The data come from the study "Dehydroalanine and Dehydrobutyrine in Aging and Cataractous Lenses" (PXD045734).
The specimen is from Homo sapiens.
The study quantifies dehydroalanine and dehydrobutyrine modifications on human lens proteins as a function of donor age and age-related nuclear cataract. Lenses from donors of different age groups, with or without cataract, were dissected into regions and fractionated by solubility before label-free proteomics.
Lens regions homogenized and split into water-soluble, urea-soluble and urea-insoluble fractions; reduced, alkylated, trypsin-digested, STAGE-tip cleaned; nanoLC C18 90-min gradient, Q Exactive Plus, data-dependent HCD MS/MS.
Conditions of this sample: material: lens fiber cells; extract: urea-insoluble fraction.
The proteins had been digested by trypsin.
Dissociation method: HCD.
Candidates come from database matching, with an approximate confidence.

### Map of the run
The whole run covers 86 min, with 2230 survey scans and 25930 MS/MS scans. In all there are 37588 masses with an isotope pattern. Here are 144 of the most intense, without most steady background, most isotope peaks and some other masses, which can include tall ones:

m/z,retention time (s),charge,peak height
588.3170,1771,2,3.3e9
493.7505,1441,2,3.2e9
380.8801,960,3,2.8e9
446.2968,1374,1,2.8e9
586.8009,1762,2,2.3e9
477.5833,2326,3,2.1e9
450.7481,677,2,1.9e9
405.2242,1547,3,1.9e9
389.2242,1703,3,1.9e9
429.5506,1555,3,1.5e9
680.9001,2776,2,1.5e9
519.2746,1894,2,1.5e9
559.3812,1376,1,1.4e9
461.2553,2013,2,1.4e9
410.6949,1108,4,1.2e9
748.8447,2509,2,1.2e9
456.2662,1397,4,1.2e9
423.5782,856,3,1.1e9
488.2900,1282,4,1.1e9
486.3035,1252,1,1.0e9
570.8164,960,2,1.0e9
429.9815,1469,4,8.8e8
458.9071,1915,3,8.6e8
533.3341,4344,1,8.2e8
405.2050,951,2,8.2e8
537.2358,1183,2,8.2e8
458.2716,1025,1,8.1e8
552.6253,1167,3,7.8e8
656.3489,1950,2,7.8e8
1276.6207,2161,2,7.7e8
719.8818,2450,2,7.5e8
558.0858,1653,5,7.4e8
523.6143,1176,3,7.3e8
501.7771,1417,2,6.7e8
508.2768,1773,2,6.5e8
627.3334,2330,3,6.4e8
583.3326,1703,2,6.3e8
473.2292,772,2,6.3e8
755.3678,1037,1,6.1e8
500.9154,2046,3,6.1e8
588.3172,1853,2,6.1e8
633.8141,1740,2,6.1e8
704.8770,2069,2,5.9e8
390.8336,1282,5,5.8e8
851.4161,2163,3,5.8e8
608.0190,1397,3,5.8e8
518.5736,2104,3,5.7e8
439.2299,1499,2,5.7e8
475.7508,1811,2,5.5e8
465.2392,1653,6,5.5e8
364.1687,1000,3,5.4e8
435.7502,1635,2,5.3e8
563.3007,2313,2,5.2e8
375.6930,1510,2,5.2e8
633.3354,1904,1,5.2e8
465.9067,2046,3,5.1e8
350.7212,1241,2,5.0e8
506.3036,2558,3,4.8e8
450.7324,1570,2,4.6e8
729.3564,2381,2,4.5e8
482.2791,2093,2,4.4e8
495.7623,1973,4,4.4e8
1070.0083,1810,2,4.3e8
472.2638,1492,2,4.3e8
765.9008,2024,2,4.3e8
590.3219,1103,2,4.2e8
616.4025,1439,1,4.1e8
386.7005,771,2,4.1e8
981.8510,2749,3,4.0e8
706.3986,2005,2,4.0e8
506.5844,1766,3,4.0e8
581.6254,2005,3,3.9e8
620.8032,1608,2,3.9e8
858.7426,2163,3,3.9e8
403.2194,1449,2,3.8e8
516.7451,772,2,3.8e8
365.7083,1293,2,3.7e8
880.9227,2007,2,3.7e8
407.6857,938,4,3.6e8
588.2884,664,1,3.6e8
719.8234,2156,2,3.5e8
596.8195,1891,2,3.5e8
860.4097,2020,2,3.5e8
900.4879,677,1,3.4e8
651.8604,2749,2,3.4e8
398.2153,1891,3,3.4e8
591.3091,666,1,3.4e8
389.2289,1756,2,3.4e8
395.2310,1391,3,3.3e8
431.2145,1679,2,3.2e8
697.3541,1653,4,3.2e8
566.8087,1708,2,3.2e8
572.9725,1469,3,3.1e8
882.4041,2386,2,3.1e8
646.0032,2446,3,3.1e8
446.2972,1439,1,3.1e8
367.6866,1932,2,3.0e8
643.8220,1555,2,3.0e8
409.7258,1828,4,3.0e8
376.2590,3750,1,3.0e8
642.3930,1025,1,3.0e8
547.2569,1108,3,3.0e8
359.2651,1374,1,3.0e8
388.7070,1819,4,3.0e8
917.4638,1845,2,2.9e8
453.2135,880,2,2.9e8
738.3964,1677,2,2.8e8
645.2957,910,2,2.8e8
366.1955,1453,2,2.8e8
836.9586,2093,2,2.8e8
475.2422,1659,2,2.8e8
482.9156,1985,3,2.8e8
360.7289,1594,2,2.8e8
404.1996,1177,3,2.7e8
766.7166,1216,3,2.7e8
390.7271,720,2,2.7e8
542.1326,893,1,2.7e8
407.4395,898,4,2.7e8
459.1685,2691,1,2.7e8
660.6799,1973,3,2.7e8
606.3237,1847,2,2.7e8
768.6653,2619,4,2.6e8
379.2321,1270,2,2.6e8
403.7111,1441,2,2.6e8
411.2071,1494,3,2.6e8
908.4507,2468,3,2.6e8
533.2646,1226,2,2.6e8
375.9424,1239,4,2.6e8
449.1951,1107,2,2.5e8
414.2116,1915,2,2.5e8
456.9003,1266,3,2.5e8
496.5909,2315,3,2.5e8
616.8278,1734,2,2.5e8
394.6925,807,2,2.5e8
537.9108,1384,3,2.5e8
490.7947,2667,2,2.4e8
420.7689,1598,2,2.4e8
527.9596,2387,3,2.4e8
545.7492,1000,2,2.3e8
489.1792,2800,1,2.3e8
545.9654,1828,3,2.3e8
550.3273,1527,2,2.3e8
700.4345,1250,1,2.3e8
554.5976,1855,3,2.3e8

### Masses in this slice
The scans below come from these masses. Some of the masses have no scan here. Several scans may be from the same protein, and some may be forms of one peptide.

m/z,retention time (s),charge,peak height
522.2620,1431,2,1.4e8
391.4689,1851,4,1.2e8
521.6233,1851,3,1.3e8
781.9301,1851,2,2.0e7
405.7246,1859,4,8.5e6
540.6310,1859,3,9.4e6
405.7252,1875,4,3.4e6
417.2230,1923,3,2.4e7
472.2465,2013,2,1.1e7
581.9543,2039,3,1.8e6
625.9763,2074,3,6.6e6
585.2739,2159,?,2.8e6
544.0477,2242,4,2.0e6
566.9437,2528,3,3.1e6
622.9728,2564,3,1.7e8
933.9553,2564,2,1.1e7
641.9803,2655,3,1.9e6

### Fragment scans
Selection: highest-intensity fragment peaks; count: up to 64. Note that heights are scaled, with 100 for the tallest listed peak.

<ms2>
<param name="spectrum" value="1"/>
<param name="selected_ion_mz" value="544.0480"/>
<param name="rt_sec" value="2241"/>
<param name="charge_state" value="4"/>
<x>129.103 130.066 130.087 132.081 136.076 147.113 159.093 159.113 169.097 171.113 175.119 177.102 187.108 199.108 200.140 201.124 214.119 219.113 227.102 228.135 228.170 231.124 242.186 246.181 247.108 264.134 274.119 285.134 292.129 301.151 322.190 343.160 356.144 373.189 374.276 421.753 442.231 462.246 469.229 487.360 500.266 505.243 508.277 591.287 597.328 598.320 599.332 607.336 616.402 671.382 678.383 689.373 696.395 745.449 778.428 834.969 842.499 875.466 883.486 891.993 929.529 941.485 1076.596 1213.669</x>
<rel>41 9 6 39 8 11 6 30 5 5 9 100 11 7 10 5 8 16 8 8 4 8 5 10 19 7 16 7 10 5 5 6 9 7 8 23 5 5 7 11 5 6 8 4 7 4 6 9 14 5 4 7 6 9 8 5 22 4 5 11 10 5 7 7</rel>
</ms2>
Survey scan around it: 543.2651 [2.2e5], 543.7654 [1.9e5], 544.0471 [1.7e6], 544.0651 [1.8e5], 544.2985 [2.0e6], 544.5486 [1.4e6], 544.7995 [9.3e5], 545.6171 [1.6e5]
Peptide candidates: {"(+57.02)-FSVNLDVKHFSPEELKVK": 0.70, "other": 0.30}
From: Alpha-crystallin B chain (CRYAB, P02511), if the peptide is right
Fragment ions: y1 (147.113); y2 (246.181); y3 (374.276); y4 (487.360); y5 (616.402); y6 (745.449); y7 (842.499); y7^2 (421.753); y8 (929.529); y9 (1076.596); y10 (1213.669); y10^2 (607.336); y11^2 (671.382); y13^2 (778.428); y14^2 (834.969); y15^2 (891.993); b2 (292.129); b4 (505.243); y1-18 (129.103); y1-17 (130.087); y2-18 (228.170); y15-17^2 (883.486); b2-18 (274.119); b3-18 (373.189); a1 (177.102); a2 (264.134); int SV-28 (159.113); int SV-18 (169.097); int SV (187.108); int PE-28 (199.108); int NL-28 (200.140); int VN (214.119); int PE (227.102); int NL (228.135); int LK (242.186); int HF (285.134); int SVN (301.151); int NLD (343.160); int PEE (356.144); int VNLD (442.231); int PEEL (469.229); int PEELK (597.328); int PEELKV (696.395)

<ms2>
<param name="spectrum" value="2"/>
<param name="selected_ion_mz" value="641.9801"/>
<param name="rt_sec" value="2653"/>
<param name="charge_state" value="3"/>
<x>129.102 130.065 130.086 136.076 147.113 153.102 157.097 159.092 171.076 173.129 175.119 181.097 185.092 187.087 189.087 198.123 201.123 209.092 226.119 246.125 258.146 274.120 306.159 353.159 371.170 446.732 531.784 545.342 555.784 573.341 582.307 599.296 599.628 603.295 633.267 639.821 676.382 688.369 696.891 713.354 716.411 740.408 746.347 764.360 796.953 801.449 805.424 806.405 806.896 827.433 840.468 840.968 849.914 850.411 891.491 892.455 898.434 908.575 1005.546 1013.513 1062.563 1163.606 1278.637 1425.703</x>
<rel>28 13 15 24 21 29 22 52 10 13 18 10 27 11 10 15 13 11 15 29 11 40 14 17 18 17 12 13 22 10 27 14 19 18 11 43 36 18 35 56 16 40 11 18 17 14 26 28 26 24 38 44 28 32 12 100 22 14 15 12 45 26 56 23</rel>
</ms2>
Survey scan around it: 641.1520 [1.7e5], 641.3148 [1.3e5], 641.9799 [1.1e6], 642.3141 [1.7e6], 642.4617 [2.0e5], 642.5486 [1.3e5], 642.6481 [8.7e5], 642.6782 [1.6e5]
Peptide candidates: {"(+57.02)-APSWFDTGLSEMRLEK": 0.50, "other": 0.50}
From: Alpha-crystallin B chain (CRYAB, P02511), if the peptide is right
Fragment ions: y1 (147.113); y4 (545.342); y5 (676.382); y6 (805.424); y7 (892.455); y7^2 (446.732); y8 (1005.546); y9 (1062.563); y9^2 (531.784); y10 (1163.606); y10^2 (582.307); y11 (1278.637); y11^2 (639.821); y12 (1425.703); y12^2 (713.354); y14^2 (849.914); y15^2 (898.434); y15^3 (599.296); b2 (226.119); y1-18 (129.102); y1-17 (130.086); y2-18 (258.146); a2 (198.123); int PS-28 (157.097); int LS-28 (173.129); int PS (185.092); int LS (201.123); int SW-28 (246.125); int SW (274.120); int PSW-18 (353.159); int PSW (371.170); int PSWFD (633.267); W immonium (159.092); y15^3 13C (599.628); y14^2 13C (850.411)

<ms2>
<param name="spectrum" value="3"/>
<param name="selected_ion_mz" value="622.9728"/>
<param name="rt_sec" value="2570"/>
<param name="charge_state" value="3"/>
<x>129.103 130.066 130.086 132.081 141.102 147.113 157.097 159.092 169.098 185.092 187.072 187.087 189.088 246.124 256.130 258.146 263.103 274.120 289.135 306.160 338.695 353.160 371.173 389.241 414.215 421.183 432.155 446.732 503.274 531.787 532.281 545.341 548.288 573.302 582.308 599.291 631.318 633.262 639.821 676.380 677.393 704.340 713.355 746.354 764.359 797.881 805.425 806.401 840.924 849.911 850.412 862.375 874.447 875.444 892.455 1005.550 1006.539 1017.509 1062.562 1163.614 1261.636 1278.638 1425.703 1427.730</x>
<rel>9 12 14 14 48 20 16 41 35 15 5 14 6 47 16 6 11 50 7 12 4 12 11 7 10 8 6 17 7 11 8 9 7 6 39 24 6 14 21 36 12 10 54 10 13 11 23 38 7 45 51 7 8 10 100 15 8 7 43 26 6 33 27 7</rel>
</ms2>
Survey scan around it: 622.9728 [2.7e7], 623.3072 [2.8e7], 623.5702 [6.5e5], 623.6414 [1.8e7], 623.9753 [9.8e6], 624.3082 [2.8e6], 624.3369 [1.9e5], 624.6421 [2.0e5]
Peptide candidates: {"APSWFDTGLSEMRLEK": 0.99}
From: Alpha-crystallin B chain (CRYAB, P02511)
Fragment ions: y1 (147.113); y3 (389.241); y4 (545.341); y5 (676.380); y5^2 (338.695); y6 (805.425); y7 (892.455); y7^2 (446.732); y8 (1005.550); y8^2 (503.274); y9 (1062.562); y9^2 (531.787); y10 (1163.614); y10^2 (582.308); y11 (1278.638); y11^2 (639.821); y12 (1425.703); y12^2 (713.355); y13^2 (806.401); y14^2 (849.911); y15^3 (599.291); b2 (169.098); b3 (256.130); b8 (862.375); y1-18 (129.103); y1-17 (130.086); y2-18 (258.146); y2-17^2 (130.066); y7-18 (874.447); y10-18^2 (573.302); y13-17^2 (797.881); a2 (141.102); int PS-28 (157.097); int PS (185.092); int SW-28 (246.124); int FD (263.103); int SW (274.120); int PSW-18 (353.160); int PSW (371.173); W immonium (159.092); y14^2 13C (850.412)

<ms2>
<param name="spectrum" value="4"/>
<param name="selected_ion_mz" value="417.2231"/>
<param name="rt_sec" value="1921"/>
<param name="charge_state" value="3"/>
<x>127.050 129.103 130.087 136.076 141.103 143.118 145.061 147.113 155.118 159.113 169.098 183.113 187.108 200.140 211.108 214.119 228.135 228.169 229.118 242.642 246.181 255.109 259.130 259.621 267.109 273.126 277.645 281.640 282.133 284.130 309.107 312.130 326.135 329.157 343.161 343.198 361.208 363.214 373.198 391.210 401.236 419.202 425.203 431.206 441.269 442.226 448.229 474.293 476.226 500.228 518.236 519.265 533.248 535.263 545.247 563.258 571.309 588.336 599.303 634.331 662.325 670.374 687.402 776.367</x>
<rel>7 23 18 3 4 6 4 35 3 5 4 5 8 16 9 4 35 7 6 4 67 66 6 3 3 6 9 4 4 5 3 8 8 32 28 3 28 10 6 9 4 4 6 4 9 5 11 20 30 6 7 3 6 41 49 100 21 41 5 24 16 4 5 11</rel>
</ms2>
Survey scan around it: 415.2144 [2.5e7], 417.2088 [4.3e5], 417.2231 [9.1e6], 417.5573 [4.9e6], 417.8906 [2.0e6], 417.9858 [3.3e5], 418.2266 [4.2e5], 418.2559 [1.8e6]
Peptide candidates: {"(+57.02)-DRFSVNLDVK": 0.75, "other": 0.25}
From: Alpha-crystallin B chain (CRYAB, P02511), if the peptide is right
Fragment ions: y1 (147.113); y2 (246.181); y3 (361.208); y4 (474.293); y5 (588.336); y6 (687.402); b2 (329.157); b3 (476.226); b4 (563.258); b4^2 (282.133); b5 (662.325); b6 (776.367); y1-18 (129.103); y1-17 (130.087); y2-18 (228.169); y3-18 (343.198); y5-17 (571.309); y6-17 (670.374); b2-17 (312.130); b4-18 (545.247); b4-18^2 (273.126); a1 (145.061); a3 (448.229); a4 (535.263); a5 (634.331); int SV-28 (159.113); int SV-18 (169.098); int SV (187.108); int NL-28 (200.140); int VN (214.119); int NL (228.135); int LD (229.118); int NLD (343.161); int RFS-18 (373.198); int RFS (391.210)

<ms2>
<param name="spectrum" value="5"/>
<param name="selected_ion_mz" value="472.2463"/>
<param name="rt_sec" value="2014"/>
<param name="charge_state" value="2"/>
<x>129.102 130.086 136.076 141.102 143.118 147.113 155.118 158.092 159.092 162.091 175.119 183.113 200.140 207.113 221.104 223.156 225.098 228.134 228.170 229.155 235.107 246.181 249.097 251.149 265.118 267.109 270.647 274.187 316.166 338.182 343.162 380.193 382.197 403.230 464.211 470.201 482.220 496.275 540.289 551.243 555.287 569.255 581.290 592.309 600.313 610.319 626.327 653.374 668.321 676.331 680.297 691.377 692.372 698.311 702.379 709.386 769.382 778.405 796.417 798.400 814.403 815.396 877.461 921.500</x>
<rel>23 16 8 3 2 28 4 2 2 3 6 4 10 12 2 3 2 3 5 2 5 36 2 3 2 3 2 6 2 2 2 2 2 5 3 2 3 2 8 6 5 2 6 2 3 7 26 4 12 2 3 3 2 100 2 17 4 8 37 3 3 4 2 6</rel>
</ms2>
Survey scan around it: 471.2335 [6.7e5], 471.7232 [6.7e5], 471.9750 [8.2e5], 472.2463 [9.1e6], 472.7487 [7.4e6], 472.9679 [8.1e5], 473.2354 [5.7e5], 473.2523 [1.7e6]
Peptide candidates: {"FSVNLDVK + a sodium ion in place of a proton (+21.982 Da) (site open)": 0.90}
From: Alpha-crystallin B chain (CRYAB, P02511)
Fragment ions: y1 (147.113); y2 (246.181); y4 (496.275); y5 (610.319); y6 (709.386); y7 (796.417); b2 (235.107); b6 (698.311); y1-18 (129.102); y1-17 (130.086); y2-18 (228.170); y2-17 (229.155); y5-18 (592.309); y6-18 (691.377); y7-18 (778.405); b3-18 (316.166); b6-18 (680.297); a2 (207.113); int NL-28 (200.140); int NL (228.134); int VNLD(+21.98) (464.211)

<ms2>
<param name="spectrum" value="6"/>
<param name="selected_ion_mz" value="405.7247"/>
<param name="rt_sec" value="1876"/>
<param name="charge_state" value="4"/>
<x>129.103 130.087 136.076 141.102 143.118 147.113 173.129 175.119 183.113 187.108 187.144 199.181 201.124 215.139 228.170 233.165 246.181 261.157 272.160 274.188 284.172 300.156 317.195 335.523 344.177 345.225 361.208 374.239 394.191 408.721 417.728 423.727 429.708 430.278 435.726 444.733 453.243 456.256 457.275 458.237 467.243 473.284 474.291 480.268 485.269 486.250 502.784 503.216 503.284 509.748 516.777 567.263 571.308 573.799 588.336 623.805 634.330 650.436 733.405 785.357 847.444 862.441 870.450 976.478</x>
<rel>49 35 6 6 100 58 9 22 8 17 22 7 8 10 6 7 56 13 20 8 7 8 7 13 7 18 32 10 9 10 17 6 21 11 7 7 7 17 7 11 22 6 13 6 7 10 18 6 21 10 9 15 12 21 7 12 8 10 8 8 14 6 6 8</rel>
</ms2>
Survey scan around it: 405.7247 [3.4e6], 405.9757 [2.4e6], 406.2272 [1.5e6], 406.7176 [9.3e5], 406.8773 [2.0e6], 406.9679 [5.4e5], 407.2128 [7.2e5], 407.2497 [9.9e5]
Peptide candidates: {"(+57.02)-LEKDRFSVNLDVK": 0.65, "LE(+57.02)KDRFSVNLDVK": 0.05, "other": 0.30}
From: Alpha-crystallin B chain (CRYAB, P02511), if the peptide is right
Fragment ions for the leading candidate: y1 (147.113); y2 (246.181); y3 (361.208); y4 (474.291); y5 (588.336); b2 (300.156); b6^2 (423.727); b7^2 (467.243); b8^2 (516.777); b9^2 (573.799); y1-18 (129.103); y1-17 (130.087); y2-18 (228.170); y5-17 (571.308); b7-18^2 (458.237); a1 (143.118); a2 (272.160); int SV (187.108)

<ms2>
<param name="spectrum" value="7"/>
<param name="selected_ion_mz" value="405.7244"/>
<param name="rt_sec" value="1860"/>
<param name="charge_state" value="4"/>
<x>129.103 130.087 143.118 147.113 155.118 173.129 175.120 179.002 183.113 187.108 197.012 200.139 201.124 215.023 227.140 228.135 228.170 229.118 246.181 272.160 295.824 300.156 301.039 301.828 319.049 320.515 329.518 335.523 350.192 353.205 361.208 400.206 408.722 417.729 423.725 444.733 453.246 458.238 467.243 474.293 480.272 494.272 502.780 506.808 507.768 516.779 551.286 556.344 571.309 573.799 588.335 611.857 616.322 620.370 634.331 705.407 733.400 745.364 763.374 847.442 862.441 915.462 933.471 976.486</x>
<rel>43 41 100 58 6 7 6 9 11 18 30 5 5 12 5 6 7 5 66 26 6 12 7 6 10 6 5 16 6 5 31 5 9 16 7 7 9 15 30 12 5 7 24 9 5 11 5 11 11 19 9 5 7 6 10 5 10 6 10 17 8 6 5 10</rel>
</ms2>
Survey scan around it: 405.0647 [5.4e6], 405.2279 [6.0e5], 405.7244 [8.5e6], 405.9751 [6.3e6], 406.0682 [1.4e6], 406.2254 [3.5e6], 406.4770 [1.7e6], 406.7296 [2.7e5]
Peptide candidates: {"(+57.02)-LEKDRFSVNLDVK": 0.60, "LE(+57.02)KDRFSVNLDVK": 0.05, "other": 0.35}
From: Alpha-crystallin B chain (CRYAB, P02511), if the peptide is right
Fragment ions for the leading candidate: y1 (147.113); y2 (246.181); y3 (361.208); y4 (474.293); y5 (588.335); b2 (300.156); b5^2 (350.192); b6^2 (423.725); b7 (933.471); b7^2 (467.243); b8^2 (516.779); b9^2 (573.799); y1-18 (129.103); y1-17 (130.087); y2-18 (228.170); y5-17 (571.309); b7-18 (915.462); b7-18^2 (458.238); b8-18^2 (507.768); a1 (143.118); a2 (272.160); int SV (187.108); int NL-28 (200.139); int LD-28 (201.124); int NL (228.135); int LD (229.118)

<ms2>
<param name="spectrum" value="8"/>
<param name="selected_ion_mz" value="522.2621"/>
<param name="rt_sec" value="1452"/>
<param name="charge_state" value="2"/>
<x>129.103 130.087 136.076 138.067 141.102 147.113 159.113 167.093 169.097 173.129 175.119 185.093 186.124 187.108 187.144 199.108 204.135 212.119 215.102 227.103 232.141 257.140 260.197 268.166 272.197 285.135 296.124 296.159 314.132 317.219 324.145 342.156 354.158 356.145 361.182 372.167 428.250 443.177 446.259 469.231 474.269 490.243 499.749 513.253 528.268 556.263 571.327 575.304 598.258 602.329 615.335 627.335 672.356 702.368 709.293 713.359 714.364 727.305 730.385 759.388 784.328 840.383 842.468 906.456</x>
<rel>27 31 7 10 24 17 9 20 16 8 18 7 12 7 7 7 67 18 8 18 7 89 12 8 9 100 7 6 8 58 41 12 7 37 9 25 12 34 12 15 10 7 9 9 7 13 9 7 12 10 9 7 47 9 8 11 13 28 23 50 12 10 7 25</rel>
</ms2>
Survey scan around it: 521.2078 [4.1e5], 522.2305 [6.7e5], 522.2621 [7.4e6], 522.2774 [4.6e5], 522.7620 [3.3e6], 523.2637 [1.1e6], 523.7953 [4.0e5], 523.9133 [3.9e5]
Peptide candidates: {"HFSPEELK(+57.02)": 0.75, "other": 0.25}
From: Alpha-crystallin B chain (CRYAB, P02511), if the peptide is right
Fragment ions: y1 (204.135); y2 (317.219); y3 (446.259); y4 (575.304); y5 (672.356); y6 (759.388); y7 (906.456); b2 (285.135); b3 (372.167); b5 (598.258); b6 (727.305); b7 (840.383); y1-18 (186.124); y1-17 (187.108); y3-18 (428.250); b3-18 (354.158); b6-18 (709.293); a2 (257.140); parent-18^2 (513.253); int SP (185.093); int PE-28 (199.108); int PE (227.103); int SPE-18 (296.124); int SPE (314.132); int PEE (356.145); int SPEE (443.177); int PEEL (469.231)

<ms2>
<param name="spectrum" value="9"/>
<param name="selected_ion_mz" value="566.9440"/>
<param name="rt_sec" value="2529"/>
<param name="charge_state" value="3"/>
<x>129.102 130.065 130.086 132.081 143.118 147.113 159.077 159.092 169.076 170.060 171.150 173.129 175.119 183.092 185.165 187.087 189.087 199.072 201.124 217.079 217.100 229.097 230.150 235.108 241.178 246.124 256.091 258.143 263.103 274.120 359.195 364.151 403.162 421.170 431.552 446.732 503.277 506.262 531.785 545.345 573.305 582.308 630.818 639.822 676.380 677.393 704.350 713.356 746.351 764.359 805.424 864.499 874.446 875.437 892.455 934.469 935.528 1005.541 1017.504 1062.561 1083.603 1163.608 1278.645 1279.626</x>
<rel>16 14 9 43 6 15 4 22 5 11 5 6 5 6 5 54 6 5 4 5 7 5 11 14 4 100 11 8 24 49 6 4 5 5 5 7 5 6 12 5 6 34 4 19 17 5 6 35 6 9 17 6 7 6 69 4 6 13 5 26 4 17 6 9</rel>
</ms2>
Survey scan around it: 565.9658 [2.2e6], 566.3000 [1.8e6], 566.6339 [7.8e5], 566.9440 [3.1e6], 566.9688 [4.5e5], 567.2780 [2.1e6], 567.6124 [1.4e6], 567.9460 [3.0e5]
Against scan 3, the neutral mass is about 168.09 Da lighter. Recurring here: scan 3's y8^2, y9, y9^2, y10, y10^2, y11, y11^2 and y12^2.
Peptide candidates: {"SWFDTGLSEMRLEK": 0.99}
From: Alpha-crystallin B chain (CRYAB, P02511)
Fragment ions: y1 (147.113); y4 (545.345); y5 (676.380); y6 (805.424); y7 (892.455); y7^2 (446.732); y8 (1005.541); y8^2 (503.277); y9 (1062.561); y9^2 (531.785); y10 (1163.608); y10^2 (582.308); y11 (1278.645); y11^2 (639.822); y12^2 (713.356); b2 (274.120); y1-18 (129.102); y1-17 (130.086); y2-18 (258.143); y7-18 (874.446); y7-17 (875.437); y10-18^2 (573.305); y11-18^2 (630.818); y12-18^2 (704.350); a2 (246.124); int TG (159.077); int LS-28 (173.129); int LS (201.124); int FD-28 (235.108); int FD (263.103); int TGLS (359.195); int FDT (364.151); int FDTG (421.170); W immonium (159.092)

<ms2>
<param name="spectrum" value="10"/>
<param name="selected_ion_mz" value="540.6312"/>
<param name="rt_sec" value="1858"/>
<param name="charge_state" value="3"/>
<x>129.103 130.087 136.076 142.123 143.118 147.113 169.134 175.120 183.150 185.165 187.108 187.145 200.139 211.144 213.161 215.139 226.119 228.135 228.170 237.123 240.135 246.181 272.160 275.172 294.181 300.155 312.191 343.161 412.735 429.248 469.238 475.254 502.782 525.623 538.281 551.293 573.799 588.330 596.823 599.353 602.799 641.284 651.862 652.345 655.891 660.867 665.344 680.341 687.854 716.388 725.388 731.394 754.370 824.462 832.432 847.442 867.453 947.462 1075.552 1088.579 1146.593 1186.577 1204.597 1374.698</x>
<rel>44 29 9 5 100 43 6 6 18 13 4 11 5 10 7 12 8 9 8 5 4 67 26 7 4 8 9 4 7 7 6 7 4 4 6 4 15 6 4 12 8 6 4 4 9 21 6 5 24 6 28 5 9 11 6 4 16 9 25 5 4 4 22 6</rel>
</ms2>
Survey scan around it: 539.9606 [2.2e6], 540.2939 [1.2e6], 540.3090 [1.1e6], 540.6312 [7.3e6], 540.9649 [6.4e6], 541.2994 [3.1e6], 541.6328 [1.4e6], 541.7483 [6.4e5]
Compared with scan 5, this peptide measures about 676.39 Da heavier. Shared peaks include that scan's y1 and y2. Moved by the same mass: scan 5's b6 to 1374.698 (b11 here).
Peptide candidates: {"(+57.02)-LEKDRFSVNLDVK": 0.85, "other": 0.15}
From: Alpha-crystallin B chain (CRYAB, P02511)
Fragment ions: y1 (147.113); y2 (246.181); y5 (588.330); y10^2 (596.823); y11^2 (660.867); y12^2 (725.388); b2 (300.155); b9 (1146.593); b9^2 (573.799); b11 (1374.698); b11^2 (687.854); y1-18 (129.103); y1-17 (130.087); y2-18 (228.170); y11-18^2 (651.862); y12-18^2 (716.388); a1 (143.118); a2 (272.160); int SV (187.108); int NL-28 (200.139); int NL (228.135); int NLD (343.161)

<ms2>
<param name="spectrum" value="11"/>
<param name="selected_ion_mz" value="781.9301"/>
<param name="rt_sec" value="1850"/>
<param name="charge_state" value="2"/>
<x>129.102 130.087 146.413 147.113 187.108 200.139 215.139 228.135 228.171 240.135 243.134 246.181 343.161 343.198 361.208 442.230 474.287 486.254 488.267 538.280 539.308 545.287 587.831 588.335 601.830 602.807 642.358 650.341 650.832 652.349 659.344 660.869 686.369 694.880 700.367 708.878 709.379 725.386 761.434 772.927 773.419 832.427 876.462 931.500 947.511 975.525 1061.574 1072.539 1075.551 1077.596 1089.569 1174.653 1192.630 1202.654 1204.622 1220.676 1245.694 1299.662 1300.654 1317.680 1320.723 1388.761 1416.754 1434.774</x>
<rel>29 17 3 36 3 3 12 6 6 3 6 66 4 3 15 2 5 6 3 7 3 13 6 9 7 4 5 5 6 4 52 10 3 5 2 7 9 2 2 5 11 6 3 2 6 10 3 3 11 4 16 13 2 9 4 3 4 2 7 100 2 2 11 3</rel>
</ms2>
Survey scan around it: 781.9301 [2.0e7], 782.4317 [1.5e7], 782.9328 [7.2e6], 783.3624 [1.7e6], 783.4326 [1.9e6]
Against scan 10, this peptide measures about 57.03 Da lighter. Recurring here: that scan's y1, y2, y5, y11^2 and y12^2. Shifted by that mass, divided by the ion's charge: scan 10's b2 to 243.134, b9 to 1089.569, b9^2 to 545.287, b11 to 1317.680, b11^2 to 659.344.
Peptide candidates: {"LEKDRFSVNLDVK": 0.99}
From: Alpha-crystallin B chain (CRYAB, P02511)
Fragment ions: y1 (147.113); y2 (246.181); y3 (361.208); y5 (588.335); y9 (1077.596); y9^2 (539.308); y10 (1192.630); y11 (1320.723); y11^2 (660.869); y12^2 (725.386); b2 (243.134); b4 (486.254); b5 (642.358); b7 (876.462); b8 (975.525); b8^2 (488.267); b9 (1089.569); b9^2 (545.287); b10 (1202.654); b10^2 (601.830); b11 (1317.680); b11^2 (659.344); b12 (1416.754); b12^2 (708.878); y1-18 (129.102); y1-17 (130.087); y2-18 (228.171); y3-18 (343.198); y11-17^2 (652.349); b9-17 (1072.539); b11-18 (1299.662); b11-17 (1300.654); b11-18^2 (650.341); b11-17^2 (650.832); b12-17^2 (700.367); a2 (215.139); a9 (1061.574); a10 (1174.653); a12 (1388.761); parent-18^2 (772.927); parent-17^2 (773.419); int SV (187.108); int NL-28 (200.139); int NL (228.135); int NLD (343.161); int VNLD (442.230); b12^2 13C (709.379)

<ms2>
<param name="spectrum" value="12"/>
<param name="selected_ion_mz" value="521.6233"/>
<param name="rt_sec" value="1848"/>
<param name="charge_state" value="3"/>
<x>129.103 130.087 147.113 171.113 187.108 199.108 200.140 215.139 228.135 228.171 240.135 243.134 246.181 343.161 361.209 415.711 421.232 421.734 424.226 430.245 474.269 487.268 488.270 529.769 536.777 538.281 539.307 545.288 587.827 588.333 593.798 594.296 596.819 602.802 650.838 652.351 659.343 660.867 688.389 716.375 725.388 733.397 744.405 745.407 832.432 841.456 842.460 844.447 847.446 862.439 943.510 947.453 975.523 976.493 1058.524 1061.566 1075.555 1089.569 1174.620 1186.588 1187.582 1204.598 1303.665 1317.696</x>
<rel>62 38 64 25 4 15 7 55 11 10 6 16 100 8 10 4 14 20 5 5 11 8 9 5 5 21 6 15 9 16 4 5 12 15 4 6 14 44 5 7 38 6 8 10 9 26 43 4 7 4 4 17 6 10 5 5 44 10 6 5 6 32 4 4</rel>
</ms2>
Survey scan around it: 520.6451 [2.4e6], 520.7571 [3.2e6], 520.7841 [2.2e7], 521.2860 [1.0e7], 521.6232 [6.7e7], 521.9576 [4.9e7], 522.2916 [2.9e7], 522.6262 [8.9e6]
The same neutral mass as scan 11, in a different charge state and at about the same time. Shared peaks include scan 11's b11^2, y1, y2, y3, y5, y9^2, y11^2 and y12^2.
Peptide candidates: {"LEKDRFSVNLDVK": 0.99}
From: Alpha-crystallin B chain (CRYAB, P02511)
Fragment ions: y1 (147.113); y2 (246.181); y3 (361.209); y5 (588.333); y9^2 (539.307); y10^2 (596.819); y11^2 (660.867); y12^2 (725.388); b2 (243.134); b8 (975.523); b8^2 (488.270); b9 (1089.569); b9^2 (545.288); b11^2 (659.343); y1-18 (129.103); y1-17 (130.087); y2-18 (228.171); y10-18 (1174.620); y11-17^2 (652.351); b9-17^2 (536.777); a2 (215.139); int SV (187.108); int NL-28 (200.140); int NL (228.135); int NLD (343.161)

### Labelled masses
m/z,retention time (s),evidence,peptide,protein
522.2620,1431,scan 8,HFSPEELK(+57.02) (uncertain),"CRYAB, if the peptide is right"
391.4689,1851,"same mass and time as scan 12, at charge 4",LEKDRFSVNLDVK,CRYAB
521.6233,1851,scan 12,LEKDRFSVNLDVK,CRYAB
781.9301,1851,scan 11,LEKDRFSVNLDVK,CRYAB
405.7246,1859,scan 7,(+57.02)-LEKDRFSVNLDVK (uncertain),"CRYAB, if the peptide is right"
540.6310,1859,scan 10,(+57.02)-LEKDRFSVNLDVK,CRYAB
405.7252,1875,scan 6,(+57.02)-LEKDRFSVNLDVK (uncertain),"CRYAB, if the peptide is right"
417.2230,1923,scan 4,(+57.02)-DRFSVNLDVK (uncertain),"CRYAB, if the peptide is right"
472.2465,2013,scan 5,"FSVNLDVK plus a sodium ion in place of a proton (+21.982 Da), site not determined",CRYAB
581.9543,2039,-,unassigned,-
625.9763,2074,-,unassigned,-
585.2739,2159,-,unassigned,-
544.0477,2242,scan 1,(+57.02)-FSVNLDVKHFSPEELKVK (uncertain),"CRYAB, if the peptide is right"
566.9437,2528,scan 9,SWFDTGLSEMRLEK,CRYAB
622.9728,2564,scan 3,APSWFDTGLSEMRLEK,CRYAB
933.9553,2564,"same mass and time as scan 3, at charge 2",APSWFDTGLSEMRLEK,CRYAB
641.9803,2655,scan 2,(+57.02)-APSWFDTGLSEMRLEK (uncertain),"CRYAB, if the peptide is right"

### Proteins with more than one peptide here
- Scans 3, 5, 9, 10, 11 and 12: 4 peptides of Alpha-crystallin B chain (CRYAB, P02511). These scans cover residues 57-82 of its 175 residues. Scans 1, 2, 4, 6, 7 and 8 may belong here too.